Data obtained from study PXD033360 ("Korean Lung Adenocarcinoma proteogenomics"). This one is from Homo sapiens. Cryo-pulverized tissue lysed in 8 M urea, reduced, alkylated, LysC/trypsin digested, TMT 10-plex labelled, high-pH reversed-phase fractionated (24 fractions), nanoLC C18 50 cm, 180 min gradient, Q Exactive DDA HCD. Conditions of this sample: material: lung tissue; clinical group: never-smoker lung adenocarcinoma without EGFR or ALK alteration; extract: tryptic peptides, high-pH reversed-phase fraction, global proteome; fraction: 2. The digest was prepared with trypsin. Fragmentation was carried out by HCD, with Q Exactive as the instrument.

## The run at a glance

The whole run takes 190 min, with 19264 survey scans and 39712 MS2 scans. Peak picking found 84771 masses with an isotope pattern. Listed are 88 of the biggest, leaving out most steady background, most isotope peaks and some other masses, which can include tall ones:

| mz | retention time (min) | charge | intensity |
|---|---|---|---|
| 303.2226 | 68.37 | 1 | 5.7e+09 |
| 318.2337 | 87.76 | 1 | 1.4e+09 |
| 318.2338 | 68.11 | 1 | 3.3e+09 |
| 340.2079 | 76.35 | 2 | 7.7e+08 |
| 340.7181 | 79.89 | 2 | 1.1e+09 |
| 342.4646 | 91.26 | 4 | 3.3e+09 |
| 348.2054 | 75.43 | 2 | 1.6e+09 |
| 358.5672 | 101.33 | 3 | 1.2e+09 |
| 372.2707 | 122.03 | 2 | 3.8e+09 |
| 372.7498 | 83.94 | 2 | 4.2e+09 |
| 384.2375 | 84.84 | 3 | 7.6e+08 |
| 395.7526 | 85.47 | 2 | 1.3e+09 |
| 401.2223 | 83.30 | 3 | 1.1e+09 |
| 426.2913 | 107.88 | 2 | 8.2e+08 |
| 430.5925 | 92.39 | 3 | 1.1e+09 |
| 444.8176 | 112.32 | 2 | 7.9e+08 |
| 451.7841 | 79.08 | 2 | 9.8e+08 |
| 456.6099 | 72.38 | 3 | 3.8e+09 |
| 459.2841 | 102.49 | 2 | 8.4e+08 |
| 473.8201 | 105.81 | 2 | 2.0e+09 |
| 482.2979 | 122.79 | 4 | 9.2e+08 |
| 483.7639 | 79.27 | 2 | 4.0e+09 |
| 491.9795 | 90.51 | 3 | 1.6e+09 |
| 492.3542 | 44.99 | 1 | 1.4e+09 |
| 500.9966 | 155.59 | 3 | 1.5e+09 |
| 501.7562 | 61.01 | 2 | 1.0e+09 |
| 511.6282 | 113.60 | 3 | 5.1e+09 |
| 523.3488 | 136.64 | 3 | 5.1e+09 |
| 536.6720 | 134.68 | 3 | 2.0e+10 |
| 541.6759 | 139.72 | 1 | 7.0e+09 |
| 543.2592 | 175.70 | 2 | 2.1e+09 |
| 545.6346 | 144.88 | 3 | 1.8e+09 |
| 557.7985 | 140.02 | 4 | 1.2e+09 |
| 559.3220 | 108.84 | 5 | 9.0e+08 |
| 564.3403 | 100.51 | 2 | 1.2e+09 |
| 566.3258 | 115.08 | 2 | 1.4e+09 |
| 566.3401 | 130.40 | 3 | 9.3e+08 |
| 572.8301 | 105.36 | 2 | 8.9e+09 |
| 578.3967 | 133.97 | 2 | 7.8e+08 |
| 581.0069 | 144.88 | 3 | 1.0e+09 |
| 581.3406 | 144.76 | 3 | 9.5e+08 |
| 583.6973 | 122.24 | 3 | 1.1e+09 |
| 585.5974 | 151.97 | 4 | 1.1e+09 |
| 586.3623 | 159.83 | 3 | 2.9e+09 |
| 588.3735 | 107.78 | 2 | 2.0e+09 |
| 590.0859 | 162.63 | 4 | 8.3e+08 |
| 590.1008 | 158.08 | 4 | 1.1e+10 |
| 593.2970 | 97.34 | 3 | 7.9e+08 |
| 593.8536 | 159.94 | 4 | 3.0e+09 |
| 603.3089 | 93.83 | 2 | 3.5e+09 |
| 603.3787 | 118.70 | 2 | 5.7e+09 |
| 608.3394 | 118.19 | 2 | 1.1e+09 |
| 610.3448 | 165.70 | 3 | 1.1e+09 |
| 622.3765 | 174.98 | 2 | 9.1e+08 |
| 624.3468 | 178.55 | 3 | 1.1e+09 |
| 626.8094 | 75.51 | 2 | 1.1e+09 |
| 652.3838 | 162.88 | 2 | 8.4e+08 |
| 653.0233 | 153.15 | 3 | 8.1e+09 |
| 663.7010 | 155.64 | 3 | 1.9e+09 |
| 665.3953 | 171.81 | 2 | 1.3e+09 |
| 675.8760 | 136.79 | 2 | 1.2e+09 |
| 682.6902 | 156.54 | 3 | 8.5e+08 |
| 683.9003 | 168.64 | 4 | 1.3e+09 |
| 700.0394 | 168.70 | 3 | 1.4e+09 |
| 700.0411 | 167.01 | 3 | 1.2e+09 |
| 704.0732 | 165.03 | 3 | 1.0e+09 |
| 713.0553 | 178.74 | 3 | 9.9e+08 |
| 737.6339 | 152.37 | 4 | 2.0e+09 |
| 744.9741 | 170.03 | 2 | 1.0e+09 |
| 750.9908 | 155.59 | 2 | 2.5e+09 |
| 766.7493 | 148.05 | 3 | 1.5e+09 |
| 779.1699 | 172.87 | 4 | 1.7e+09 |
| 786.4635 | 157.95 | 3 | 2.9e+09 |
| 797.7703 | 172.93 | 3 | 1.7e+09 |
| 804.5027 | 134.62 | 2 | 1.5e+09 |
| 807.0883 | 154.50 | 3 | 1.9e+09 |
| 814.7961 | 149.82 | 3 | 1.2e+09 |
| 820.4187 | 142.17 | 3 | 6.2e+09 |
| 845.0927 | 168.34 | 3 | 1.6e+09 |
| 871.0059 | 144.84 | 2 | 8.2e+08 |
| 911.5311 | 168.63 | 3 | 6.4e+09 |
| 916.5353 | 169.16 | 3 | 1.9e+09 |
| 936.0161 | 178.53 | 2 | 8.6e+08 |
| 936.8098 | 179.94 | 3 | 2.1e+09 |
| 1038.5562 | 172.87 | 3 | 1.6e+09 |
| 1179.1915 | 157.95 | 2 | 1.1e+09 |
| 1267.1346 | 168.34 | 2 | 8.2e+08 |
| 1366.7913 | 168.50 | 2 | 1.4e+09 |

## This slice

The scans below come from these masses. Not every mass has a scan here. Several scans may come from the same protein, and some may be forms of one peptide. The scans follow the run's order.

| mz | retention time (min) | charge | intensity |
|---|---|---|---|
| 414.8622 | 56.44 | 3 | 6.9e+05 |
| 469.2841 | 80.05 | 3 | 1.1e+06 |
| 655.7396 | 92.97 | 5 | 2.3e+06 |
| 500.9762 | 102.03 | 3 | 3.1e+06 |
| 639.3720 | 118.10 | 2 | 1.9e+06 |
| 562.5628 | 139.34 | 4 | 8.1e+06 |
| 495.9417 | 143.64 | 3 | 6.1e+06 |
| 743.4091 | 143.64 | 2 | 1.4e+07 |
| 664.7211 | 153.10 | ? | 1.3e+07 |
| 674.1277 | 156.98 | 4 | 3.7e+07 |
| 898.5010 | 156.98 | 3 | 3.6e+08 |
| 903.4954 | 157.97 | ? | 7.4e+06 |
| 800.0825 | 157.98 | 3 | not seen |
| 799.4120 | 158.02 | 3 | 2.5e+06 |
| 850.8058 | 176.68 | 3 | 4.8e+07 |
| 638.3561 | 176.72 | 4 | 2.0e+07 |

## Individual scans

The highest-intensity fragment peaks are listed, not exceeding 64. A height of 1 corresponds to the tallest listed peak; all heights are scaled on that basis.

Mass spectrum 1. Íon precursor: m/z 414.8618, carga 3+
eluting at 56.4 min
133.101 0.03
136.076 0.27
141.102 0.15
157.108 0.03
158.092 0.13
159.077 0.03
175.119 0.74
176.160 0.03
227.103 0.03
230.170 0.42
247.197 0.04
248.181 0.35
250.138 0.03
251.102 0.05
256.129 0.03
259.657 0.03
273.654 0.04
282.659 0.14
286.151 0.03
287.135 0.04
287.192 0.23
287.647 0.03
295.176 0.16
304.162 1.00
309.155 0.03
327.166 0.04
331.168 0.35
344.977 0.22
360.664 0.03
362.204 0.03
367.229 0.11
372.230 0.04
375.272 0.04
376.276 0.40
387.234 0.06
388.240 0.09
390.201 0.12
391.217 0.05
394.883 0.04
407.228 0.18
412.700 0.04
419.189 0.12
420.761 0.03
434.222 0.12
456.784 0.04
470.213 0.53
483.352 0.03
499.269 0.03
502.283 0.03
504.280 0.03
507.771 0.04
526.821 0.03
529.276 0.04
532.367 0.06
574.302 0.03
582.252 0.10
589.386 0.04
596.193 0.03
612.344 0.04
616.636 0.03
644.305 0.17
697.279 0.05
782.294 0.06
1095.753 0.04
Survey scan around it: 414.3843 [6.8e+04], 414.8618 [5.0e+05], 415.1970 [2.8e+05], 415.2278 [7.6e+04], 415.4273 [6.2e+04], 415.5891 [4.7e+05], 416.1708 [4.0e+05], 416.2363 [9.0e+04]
Explained peaks: 136.076 immonium Y, 157.108 y1-18, 158.092 y1-17, 175.119 y1, 230.170 cleaved tag, 273.654 b2(2+), 286.151 y2-18, 287.135 y2-17, 304.162 y2, 331.168 b3(2+), 362.204 a1, 390.201 b1, 412.700 b4(2+), 419.189 y3, 470.213 b5(2+), 529.276 b2-17, 582.252 y4, 644.305 b3-17, 697.279 y5
Proposed sequence: (tmt)-C(cam)RDYDER
Est. probability: 0.99
Alternative assignments: none found
Protein: RNA-binding protein 27 (RBM27, Q9P2N5)

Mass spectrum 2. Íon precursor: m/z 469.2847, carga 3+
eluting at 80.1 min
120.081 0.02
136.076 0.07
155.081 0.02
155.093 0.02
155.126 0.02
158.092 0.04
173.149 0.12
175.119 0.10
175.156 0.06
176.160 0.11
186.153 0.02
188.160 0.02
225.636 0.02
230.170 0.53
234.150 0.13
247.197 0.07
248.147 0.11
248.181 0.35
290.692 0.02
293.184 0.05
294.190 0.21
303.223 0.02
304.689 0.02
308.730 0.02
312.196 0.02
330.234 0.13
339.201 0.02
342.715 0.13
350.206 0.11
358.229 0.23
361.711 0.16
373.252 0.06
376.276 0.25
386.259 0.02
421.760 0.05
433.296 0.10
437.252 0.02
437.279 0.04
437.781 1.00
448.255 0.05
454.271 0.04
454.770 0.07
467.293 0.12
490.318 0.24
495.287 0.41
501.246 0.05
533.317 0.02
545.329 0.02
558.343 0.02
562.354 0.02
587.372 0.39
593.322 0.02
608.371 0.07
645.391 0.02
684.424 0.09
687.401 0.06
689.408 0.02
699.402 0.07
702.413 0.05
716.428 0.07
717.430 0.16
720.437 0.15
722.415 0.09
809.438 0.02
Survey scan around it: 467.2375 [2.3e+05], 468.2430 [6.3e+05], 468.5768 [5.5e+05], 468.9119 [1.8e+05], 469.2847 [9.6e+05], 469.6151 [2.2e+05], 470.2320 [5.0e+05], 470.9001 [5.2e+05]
Explained peaks: 155.081 int PG, 230.170 cleaved tag, 248.147 b2(2+), 294.190 y4(2+), 304.689 b3(2+), 330.234 a1, 342.715 y5(2+), 350.206 y8(3+), 358.229 b1, 361.711 b4(2+), 376.276 y1, 433.296 y2, 467.293 a2, 490.318 y3, 495.287 b2, 587.372 y4, 608.371 b3, 684.424 y5, 722.415 b4
Proposed sequence: (tmt)-QHLNPPGGK(tmt)
Est. probability: 0.90
Alternative assignments: none found
Protein: Jupiter microtubule associated homolog 2 (JPT2, Q9H910)

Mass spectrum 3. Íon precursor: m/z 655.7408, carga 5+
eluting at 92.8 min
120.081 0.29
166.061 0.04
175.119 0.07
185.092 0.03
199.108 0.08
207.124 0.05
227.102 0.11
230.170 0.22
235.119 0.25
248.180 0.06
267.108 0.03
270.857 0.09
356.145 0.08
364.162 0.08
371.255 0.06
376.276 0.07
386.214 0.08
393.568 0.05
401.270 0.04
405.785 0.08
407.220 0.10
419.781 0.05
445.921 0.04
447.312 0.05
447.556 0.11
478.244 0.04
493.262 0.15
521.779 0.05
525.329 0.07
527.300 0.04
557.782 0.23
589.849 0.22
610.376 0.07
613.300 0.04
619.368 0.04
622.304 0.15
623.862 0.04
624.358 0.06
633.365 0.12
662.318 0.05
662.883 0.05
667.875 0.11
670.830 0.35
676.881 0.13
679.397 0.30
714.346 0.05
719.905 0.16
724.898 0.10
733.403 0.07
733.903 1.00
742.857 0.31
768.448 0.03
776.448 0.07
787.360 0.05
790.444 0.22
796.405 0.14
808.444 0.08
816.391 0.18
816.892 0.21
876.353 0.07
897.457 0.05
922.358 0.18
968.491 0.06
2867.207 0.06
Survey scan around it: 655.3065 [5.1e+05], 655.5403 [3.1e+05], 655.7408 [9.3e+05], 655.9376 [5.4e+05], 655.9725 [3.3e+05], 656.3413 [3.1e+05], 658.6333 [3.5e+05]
Explained peaks: 120.081 immonium F, 175.119 y1, 230.170 cleaved tag, 356.145 int PEE, 386.214 y3, 407.220 y7(2+), 447.556 y12(3+), 493.262 y9(2+), 557.782 y10(2+), 613.300 y11-18(2+), 622.304 y11(2+), 662.318 y12-17(2+), 670.830 y12(2+), 714.346 y13(2+), 742.857 y14(2+), 796.405 y7-17, 816.391 y15(2+), 816.892 y15(2+) isotope, 897.457 y8-17, 968.491 y9-17
Proposed sequence: (tmt)-AM(ox)K(tmt)PPGGESSNLFGSPEEATPSSRPNR
Est. probability: 0.90
Alternative assignments: none found
Protein: Jupiter microtubule associated homolog 2 (JPT2, Q9H910)

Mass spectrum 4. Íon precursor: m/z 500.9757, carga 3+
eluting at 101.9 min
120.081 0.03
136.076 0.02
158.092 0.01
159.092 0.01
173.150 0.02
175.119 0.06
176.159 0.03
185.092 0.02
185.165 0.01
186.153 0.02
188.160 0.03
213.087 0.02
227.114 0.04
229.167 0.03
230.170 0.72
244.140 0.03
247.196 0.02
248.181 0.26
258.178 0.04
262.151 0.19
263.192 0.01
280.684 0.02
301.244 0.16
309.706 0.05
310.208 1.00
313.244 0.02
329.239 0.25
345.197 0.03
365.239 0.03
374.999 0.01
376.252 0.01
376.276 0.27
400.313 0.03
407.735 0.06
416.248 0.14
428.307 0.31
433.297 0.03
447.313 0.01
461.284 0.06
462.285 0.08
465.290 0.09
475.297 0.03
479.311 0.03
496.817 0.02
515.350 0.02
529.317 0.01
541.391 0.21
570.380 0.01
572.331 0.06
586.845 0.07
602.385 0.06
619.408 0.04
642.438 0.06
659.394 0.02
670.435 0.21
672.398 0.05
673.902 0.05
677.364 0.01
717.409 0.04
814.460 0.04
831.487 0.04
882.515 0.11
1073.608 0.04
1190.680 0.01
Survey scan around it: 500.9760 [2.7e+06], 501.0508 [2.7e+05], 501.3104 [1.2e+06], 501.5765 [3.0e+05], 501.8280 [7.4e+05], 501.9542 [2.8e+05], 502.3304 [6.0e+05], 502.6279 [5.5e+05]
Explained peaks: 185.092 int PD-28, 213.087 int PD, 230.170 cleaved tag, 244.140 int SR, 258.178 y2-17(2+), 301.244 a1, 310.208 y3(2+), 329.239 b1, 376.276 y1, 400.313 a2, 407.735 y5-17(2+), 416.248 y5(2+), 428.307 b2, 515.350 y2-17, 541.391 b3, 586.845 y8(2+), 602.385 y3-17, 619.408 y3, 642.438 a4, 670.435 b4, 717.409 y4-17, 814.460 y5-17, 831.487 y5, 882.515 b6, 1073.608 y7
Proposed sequence: (tmt)-VVLEPDSRK(tmt)
Est. probability: 0.99
Alternative assignments: none found
Protein: RNA-binding protein 27 (RBM27, Q9P2N5)

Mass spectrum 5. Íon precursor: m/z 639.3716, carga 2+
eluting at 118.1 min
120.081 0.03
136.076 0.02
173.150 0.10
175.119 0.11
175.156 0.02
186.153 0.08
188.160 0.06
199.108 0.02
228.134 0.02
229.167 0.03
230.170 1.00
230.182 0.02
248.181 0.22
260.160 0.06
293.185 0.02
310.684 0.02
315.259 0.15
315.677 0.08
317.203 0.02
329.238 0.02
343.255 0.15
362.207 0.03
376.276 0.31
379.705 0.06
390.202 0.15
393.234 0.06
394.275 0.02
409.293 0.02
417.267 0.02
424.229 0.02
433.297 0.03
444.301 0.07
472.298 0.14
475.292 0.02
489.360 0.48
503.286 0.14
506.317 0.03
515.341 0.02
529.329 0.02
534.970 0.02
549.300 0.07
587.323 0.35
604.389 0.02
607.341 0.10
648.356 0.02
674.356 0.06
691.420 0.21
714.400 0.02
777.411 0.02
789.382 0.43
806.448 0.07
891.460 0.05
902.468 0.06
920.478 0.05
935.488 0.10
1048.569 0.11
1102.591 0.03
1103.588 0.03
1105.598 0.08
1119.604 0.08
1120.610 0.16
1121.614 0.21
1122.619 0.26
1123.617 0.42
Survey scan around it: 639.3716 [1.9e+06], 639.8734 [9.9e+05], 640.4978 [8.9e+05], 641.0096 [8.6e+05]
Explained peaks: 230.170 cleaved tag, 315.259 a1, 343.255 b1, 376.276 y1, 444.301 a2, 472.298 b2, 489.360 y2, 587.323 b3, 604.389 y3, 674.356 b4, 691.420 y4, 789.382 b5, 806.448 y5, 902.468 b6, 935.488 y6
Proposed sequence: (tmt)-LEDSDLK(tmt)
Est. probability: 0.99
Alternative assignments: none found
Protein: Endoplasmic reticulum chaperone BiP (HSPA5, P11021)

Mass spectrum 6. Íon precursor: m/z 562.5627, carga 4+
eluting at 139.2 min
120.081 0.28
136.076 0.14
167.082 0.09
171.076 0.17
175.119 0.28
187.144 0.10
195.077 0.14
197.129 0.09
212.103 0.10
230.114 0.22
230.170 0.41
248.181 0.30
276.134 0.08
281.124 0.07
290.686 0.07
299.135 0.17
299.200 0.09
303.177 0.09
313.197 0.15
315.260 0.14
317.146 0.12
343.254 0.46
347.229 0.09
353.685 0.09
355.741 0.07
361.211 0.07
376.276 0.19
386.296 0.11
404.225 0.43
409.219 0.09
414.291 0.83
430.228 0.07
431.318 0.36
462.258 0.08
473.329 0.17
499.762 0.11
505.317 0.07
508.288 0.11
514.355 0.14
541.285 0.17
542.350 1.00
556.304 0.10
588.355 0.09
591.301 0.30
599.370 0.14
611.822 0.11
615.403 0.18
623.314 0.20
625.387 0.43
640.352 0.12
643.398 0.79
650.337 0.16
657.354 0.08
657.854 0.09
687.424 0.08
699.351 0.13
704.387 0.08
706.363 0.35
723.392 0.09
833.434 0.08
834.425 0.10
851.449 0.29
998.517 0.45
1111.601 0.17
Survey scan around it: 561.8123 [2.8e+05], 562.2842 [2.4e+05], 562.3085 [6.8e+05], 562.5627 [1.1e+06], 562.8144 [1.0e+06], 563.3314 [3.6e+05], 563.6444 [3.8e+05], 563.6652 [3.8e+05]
Explained peaks: 120.081 immonium F, 175.119 y1, 212.103 int QT-18, 230.114 int QT, 230.170 cleaved tag, 276.134 int FQ, 299.135 int STQ-18, 303.177 y2, 315.260 a1, 317.146 int STQ, 343.254 b1, 386.296 a2, 404.225 y3, 414.291 b2, 430.228 int QTLS, 514.355 a3, 541.285 y4, 542.350 b3, 615.403 a4, 625.387 b4-18, 640.352 y5, 643.398 b4, 723.392 y6-64, 851.449 y7-64, 998.517 y8-64, 1111.601 y9-64
Proposed sequence: (tmt)-LAQTLSTQLFQM(ox)VHTQR
Est. probability: 0.90
Alternative assignments: none found
Protein: Arfaptin-1 (ARFIP1, P53367)

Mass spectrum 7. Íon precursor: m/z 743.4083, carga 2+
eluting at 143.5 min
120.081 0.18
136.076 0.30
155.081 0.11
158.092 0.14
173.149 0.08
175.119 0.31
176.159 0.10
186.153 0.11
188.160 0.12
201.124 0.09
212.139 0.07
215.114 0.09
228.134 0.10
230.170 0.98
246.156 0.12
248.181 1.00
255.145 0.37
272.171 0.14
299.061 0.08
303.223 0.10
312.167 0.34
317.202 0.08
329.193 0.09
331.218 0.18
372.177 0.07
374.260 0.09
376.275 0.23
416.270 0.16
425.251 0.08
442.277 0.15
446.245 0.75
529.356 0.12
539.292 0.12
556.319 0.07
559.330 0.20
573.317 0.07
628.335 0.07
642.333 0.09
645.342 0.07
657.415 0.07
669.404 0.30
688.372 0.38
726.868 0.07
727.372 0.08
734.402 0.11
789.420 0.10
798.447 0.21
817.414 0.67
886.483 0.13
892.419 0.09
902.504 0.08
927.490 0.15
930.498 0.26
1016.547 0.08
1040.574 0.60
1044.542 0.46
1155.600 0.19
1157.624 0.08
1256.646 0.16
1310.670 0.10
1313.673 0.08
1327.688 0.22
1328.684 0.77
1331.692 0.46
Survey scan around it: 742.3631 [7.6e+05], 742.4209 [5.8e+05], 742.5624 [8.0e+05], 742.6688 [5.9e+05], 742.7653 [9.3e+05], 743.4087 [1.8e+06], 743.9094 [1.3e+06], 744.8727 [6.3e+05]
Explained peaks: 155.081 int GP, 158.092 y1-17, 175.119 y1, 228.134 int LN, 230.170 cleaved tag, 255.145 y2-17, 272.171 y2, 303.223 a1, 312.167 y3-17, 329.193 y3, 331.218 b1, 372.177 int LEE, 425.251 y4-17, 442.277 y4, 446.245 b2, 539.292 y5-17, 556.319 y5, 559.330 b3, 669.404 y6, 688.372 b4, 734.402 prec-18(2+), 789.420 a5, 798.447 y7, 817.414 b5, 902.504 a6, 927.490 y8, 930.498 b6, 1016.547 a7, 1040.574 y9, 1044.542 b7, 1155.600 y10, 1157.624 b8
Proposed sequence: (tmt)-TDLEELNLGPR
Est. probability: 0.99
Alternative assignments: none found
Protein: Arfaptin-1 (ARFIP1, P53367)

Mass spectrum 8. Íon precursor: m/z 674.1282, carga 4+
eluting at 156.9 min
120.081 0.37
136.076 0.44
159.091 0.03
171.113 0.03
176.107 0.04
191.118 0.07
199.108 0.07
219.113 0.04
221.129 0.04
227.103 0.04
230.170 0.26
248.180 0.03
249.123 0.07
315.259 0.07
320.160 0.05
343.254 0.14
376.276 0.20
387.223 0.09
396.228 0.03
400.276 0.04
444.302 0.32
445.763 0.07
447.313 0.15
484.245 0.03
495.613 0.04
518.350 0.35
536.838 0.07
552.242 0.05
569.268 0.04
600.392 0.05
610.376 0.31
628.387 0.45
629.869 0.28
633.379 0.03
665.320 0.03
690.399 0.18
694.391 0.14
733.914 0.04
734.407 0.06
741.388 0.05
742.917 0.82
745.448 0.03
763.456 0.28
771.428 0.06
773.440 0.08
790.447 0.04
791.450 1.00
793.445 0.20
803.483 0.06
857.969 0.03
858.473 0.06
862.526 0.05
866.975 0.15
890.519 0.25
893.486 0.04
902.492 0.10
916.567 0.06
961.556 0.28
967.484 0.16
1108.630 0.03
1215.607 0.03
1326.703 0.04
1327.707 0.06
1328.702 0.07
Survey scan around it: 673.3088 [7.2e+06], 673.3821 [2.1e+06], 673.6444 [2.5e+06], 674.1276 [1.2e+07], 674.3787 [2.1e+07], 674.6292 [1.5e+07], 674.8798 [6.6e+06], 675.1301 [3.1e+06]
Explained peaks: 120.081 immonium F, 136.076 immonium Y, 171.113 int VA, 191.118 int AF-28, 199.108 int TP, 219.113 int AF, 221.129 int FT-28, 227.103 int PE, 230.170 cleaved tag, 249.123 int FT, 315.259 a1, 320.160 int AFT, 343.254 b1, 376.276 y1, 444.302 b2, 447.313 y2, 495.613 y12(3+), 518.350 y3, 536.838 y8(2+), 569.268 int PEGER, 600.392 a4, 610.376 b4-18, 628.387 b4, 629.869 y10(2+), 633.379 y4, 690.399 y5, 694.391 y11(2+), 733.914 y12-18(2+), 734.407 y12-17(2+), 742.917 y12(2+), 763.456 a5, 773.440 b5-18, 791.450 b5, 793.445 y13(2+), 803.483 y6, 857.969 y14-18(2+), 858.473 y14-18(2+) isotope, 862.526 a6, 866.975 y14(2+), 890.519 b6, 893.486 y15-18(2+), 902.492 y15(2+), 916.567 y7, 961.556 b7, 1108.630 b8
Proposed sequence: (tmt)-ITPSYVAFTPEGERLIGDAAK(tmt)
Est. probability: 0.99
Alternative assignments: none found
Protein: Endoplasmic reticulum chaperone BiP (HSPA5, P11021)

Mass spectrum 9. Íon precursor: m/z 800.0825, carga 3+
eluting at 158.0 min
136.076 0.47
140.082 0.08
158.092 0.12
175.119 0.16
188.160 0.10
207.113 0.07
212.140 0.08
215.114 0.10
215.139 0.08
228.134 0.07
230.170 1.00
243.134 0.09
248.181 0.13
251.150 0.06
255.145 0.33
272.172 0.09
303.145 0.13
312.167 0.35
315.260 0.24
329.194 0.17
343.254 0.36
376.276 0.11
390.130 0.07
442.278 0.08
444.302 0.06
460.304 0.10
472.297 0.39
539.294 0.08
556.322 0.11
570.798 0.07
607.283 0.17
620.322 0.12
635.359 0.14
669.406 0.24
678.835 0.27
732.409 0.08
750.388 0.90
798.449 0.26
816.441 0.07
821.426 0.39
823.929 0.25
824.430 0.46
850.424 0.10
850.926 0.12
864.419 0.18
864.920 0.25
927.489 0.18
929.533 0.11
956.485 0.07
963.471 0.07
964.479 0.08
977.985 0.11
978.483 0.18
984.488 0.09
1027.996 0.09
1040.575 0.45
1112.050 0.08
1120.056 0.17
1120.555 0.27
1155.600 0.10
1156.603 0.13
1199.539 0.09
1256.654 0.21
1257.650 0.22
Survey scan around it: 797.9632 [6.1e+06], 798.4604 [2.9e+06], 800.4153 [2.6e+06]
Explained peaks: 136.076 immonium Y, 158.092 y1-17, 175.119 y1, 215.139 int LE-28, 228.134 int LN, 230.170 cleaved tag, 243.134 int LE, 255.145 y2-17, 272.172 y2, 312.167 y3-17, 315.260 a1, 329.194 y3, 343.254 b1, 442.278 y4, 444.302 a2, 472.297 b2, 539.294 y5-17, 556.322 y5, 570.798 b7(2+), 635.359 b3, 669.406 y6, 678.835 b9(2+), 750.388 b4, 798.449 y7, 821.426 b5, 823.929 y14(2+), 824.430 y14(2+) isotope, 864.419 b12(2+), 864.920 b12(2+) isotope, 927.489 y8, 977.985 b14(2+), 978.483 b14(2+) isotope, 984.488 b6, 1040.575 y9, 1155.600 y10, 1156.603 y10 isotope, 1256.654 y11, 1257.650 y11 isotope
Proposed sequence: (tmt)-IEYDAYRTDLEELNLGPR isolated at M+2
Est. probability: 0.99
Alternative assignments: none found
Protein: Arfaptin-1 (ARFIP1, P53367)

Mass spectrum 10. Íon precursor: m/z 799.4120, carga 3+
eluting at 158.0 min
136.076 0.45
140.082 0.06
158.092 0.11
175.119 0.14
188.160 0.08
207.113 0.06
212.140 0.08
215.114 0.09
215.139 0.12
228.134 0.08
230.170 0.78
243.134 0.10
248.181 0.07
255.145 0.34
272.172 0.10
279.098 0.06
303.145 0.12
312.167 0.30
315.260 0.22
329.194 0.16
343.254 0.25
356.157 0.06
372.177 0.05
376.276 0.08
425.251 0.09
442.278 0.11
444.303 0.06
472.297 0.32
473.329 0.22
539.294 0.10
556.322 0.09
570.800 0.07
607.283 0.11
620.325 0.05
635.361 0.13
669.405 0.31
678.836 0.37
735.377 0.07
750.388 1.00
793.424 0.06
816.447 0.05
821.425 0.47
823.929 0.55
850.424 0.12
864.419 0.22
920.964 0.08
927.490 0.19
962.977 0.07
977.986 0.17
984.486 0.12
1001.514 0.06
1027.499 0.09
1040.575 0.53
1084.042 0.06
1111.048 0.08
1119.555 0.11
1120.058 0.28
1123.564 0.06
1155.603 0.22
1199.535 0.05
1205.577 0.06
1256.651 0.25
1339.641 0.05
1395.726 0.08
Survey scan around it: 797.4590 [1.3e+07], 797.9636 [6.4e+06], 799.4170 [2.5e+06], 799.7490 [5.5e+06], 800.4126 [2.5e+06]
Against scan 7, this peptide measures about 910.41 Da heavier. Recurring here: that scan's y2, y3, y4, y5, y6, y8, y9 and y10.
Explained peaks: 136.076 immonium Y, 158.092 y1-17, 175.119 y1, 215.139 int LE-28, 228.134 int LN, 230.170 cleaved tag, 243.134 int LE, 255.145 y2-17, 272.172 y2, 279.098 int YD, 312.167 y3-17, 315.260 a1, 329.194 y3, 343.254 b1, 372.177 int LEE, 425.251 y4-17, 442.278 y4, 444.303 a2, 472.297 b2, 539.294 y5-17, 556.322 y5, 570.800 b7(2+), 635.361 b3, 669.405 y6, 678.836 b9(2+), 735.377 b10(2+), 750.388 b4, 821.425 b5, 823.929 y14(2+), 864.419 b12(2+), 920.964 b13(2+), 927.490 y8, 962.977 y16(2+), 977.986 b14(2+), 984.486 b6, 1027.499 y17(2+), 1040.575 y9, 1123.564 b7-17, 1155.603 y10, 1256.651 y11, 1339.641 b9-17, 1395.726 y12-17
Proposed sequence: (tmt)-IEYDAYRTDLEELNLGPR
Est. probability: 0.99
Alternative assignments: none found
Protein: Arfaptin-1 (ARFIP1, P53367)

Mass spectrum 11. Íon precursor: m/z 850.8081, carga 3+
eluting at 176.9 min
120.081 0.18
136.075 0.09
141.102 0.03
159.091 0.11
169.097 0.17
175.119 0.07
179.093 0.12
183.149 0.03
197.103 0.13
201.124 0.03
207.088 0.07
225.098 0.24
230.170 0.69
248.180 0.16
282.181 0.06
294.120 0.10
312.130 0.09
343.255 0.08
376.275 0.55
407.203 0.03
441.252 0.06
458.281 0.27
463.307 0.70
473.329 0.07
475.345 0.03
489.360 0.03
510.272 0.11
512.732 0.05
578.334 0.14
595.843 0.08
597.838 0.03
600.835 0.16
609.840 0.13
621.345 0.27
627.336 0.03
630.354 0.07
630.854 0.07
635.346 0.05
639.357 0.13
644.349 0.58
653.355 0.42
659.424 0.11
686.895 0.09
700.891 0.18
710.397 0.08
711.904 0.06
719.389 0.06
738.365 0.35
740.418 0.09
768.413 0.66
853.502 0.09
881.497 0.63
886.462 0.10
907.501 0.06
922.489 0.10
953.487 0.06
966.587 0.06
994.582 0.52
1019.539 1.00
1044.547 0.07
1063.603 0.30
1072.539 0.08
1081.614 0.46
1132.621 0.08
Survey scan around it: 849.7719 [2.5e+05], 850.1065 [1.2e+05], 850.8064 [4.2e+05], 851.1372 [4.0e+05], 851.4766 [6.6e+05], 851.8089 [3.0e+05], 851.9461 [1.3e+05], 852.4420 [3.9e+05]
Explained peaks: 120.081 immonium F, 136.075 immonium Y, 141.102 int PA-28, 169.097 int PA, 197.103 int SH-28, 201.124 int LS, 207.088 int SH-18, 225.098 int SH, 230.170 cleaved tag, 282.181 int LPA, 294.120 int SHS-18, 312.130 int SHS, 343.255 b1, 376.275 y1, 458.281 b2, 463.307 y2, 510.272 y7(2+), 578.334 y3, 600.835 b8-18(2+), 609.840 b8(2+), 621.345 b3, 644.349 b9-18(2+), 653.355 b9(2+), 700.891 b10-18(2+), 738.365 y4, 740.418 a4, 768.413 b4, 853.502 a5, 881.497 b5, 922.489 y6, 966.587 a6, 994.582 b6, 1019.539 y7, 1044.547 b16(2+), 1063.603 b7-18, 1081.614 b7, 1132.621 y8
Proposed sequence: (tmt)-LDYFLLSHSLLPALC(cam)DSK(tmt)
Est. probability: 0.99
Alternative assignments: none found
Protein: DNA repair nuclease/redox regulator APEX1 (APEX1, P27695)

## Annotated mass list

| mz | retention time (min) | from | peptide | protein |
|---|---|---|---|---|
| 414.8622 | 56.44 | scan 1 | (tmt)-C(cam)RDYDER | RBM27 |
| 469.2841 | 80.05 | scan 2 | (tmt)-QHLNPPGGK(tmt) | JPT2 |
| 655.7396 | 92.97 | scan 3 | (tmt)-AM(ox)K(tmt)PPGGESSNLFGSPEEATPSSRPNR | JPT2 |
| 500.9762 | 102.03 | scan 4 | (tmt)-VVLEPDSRK(tmt) | RBM27 |
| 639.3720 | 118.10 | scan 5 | (tmt)-LEDSDLK(tmt) | HSPA5 |
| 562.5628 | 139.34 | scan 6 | (tmt)-LAQTLSTQLFQM(ox)VHTQR | ARFIP1 |
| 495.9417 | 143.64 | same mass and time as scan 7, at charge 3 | (tmt)-TDLEELNLGPR | ARFIP1 |
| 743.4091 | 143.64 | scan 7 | (tmt)-TDLEELNLGPR | ARFIP1 |
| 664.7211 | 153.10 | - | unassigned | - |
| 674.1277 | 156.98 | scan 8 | (tmt)-ITPSYVAFTPEGERLIGDAAK(tmt) | HSPA5 |
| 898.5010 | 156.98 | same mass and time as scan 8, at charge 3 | (tmt)-ITPSYVAFTPEGERLIGDAAK(tmt) | HSPA5 |
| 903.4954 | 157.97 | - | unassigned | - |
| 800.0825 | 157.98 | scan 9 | (tmt)-IEYDAYRTDLEELNLGPR isolated at M+2 | ARFIP1 |
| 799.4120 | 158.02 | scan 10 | (tmt)-IEYDAYRTDLEELNLGPR | ARFIP1 |
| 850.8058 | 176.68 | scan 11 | (tmt)-LDYFLLSHSLLPALC(cam)DSK(tmt) | APEX1 |
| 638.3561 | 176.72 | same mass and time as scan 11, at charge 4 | (tmt)-LDYFLLSHSLLPALC(cam)DSK(tmt) | APEX1 |

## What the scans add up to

- Scans 1 and 4: 2 peptides of RNA-binding protein 27 (RBM27, Q9P2N5). These scans cover residues 279-285 and 554-562 of its 1060 residues.
- Scans 2 and 3: 2 peptides of Jupiter microtubule associated homolog 2 (JPT2, Q9H910). These scans cover residues 16-42 and 82-90 of its 190 residues.
- Scans 5 and 8: 2 peptides of Endoplasmic reticulum chaperone BiP (HSPA5, P11021). These scans cover residues 61-81 and 346-352 of its 654 residues.
- Scans 6, 7, 9 and 10: 3 peptides of Arfaptin-1 (ARFIP1, P53367). These scans cover residues 178-194 and 265-282 of its 373 residues.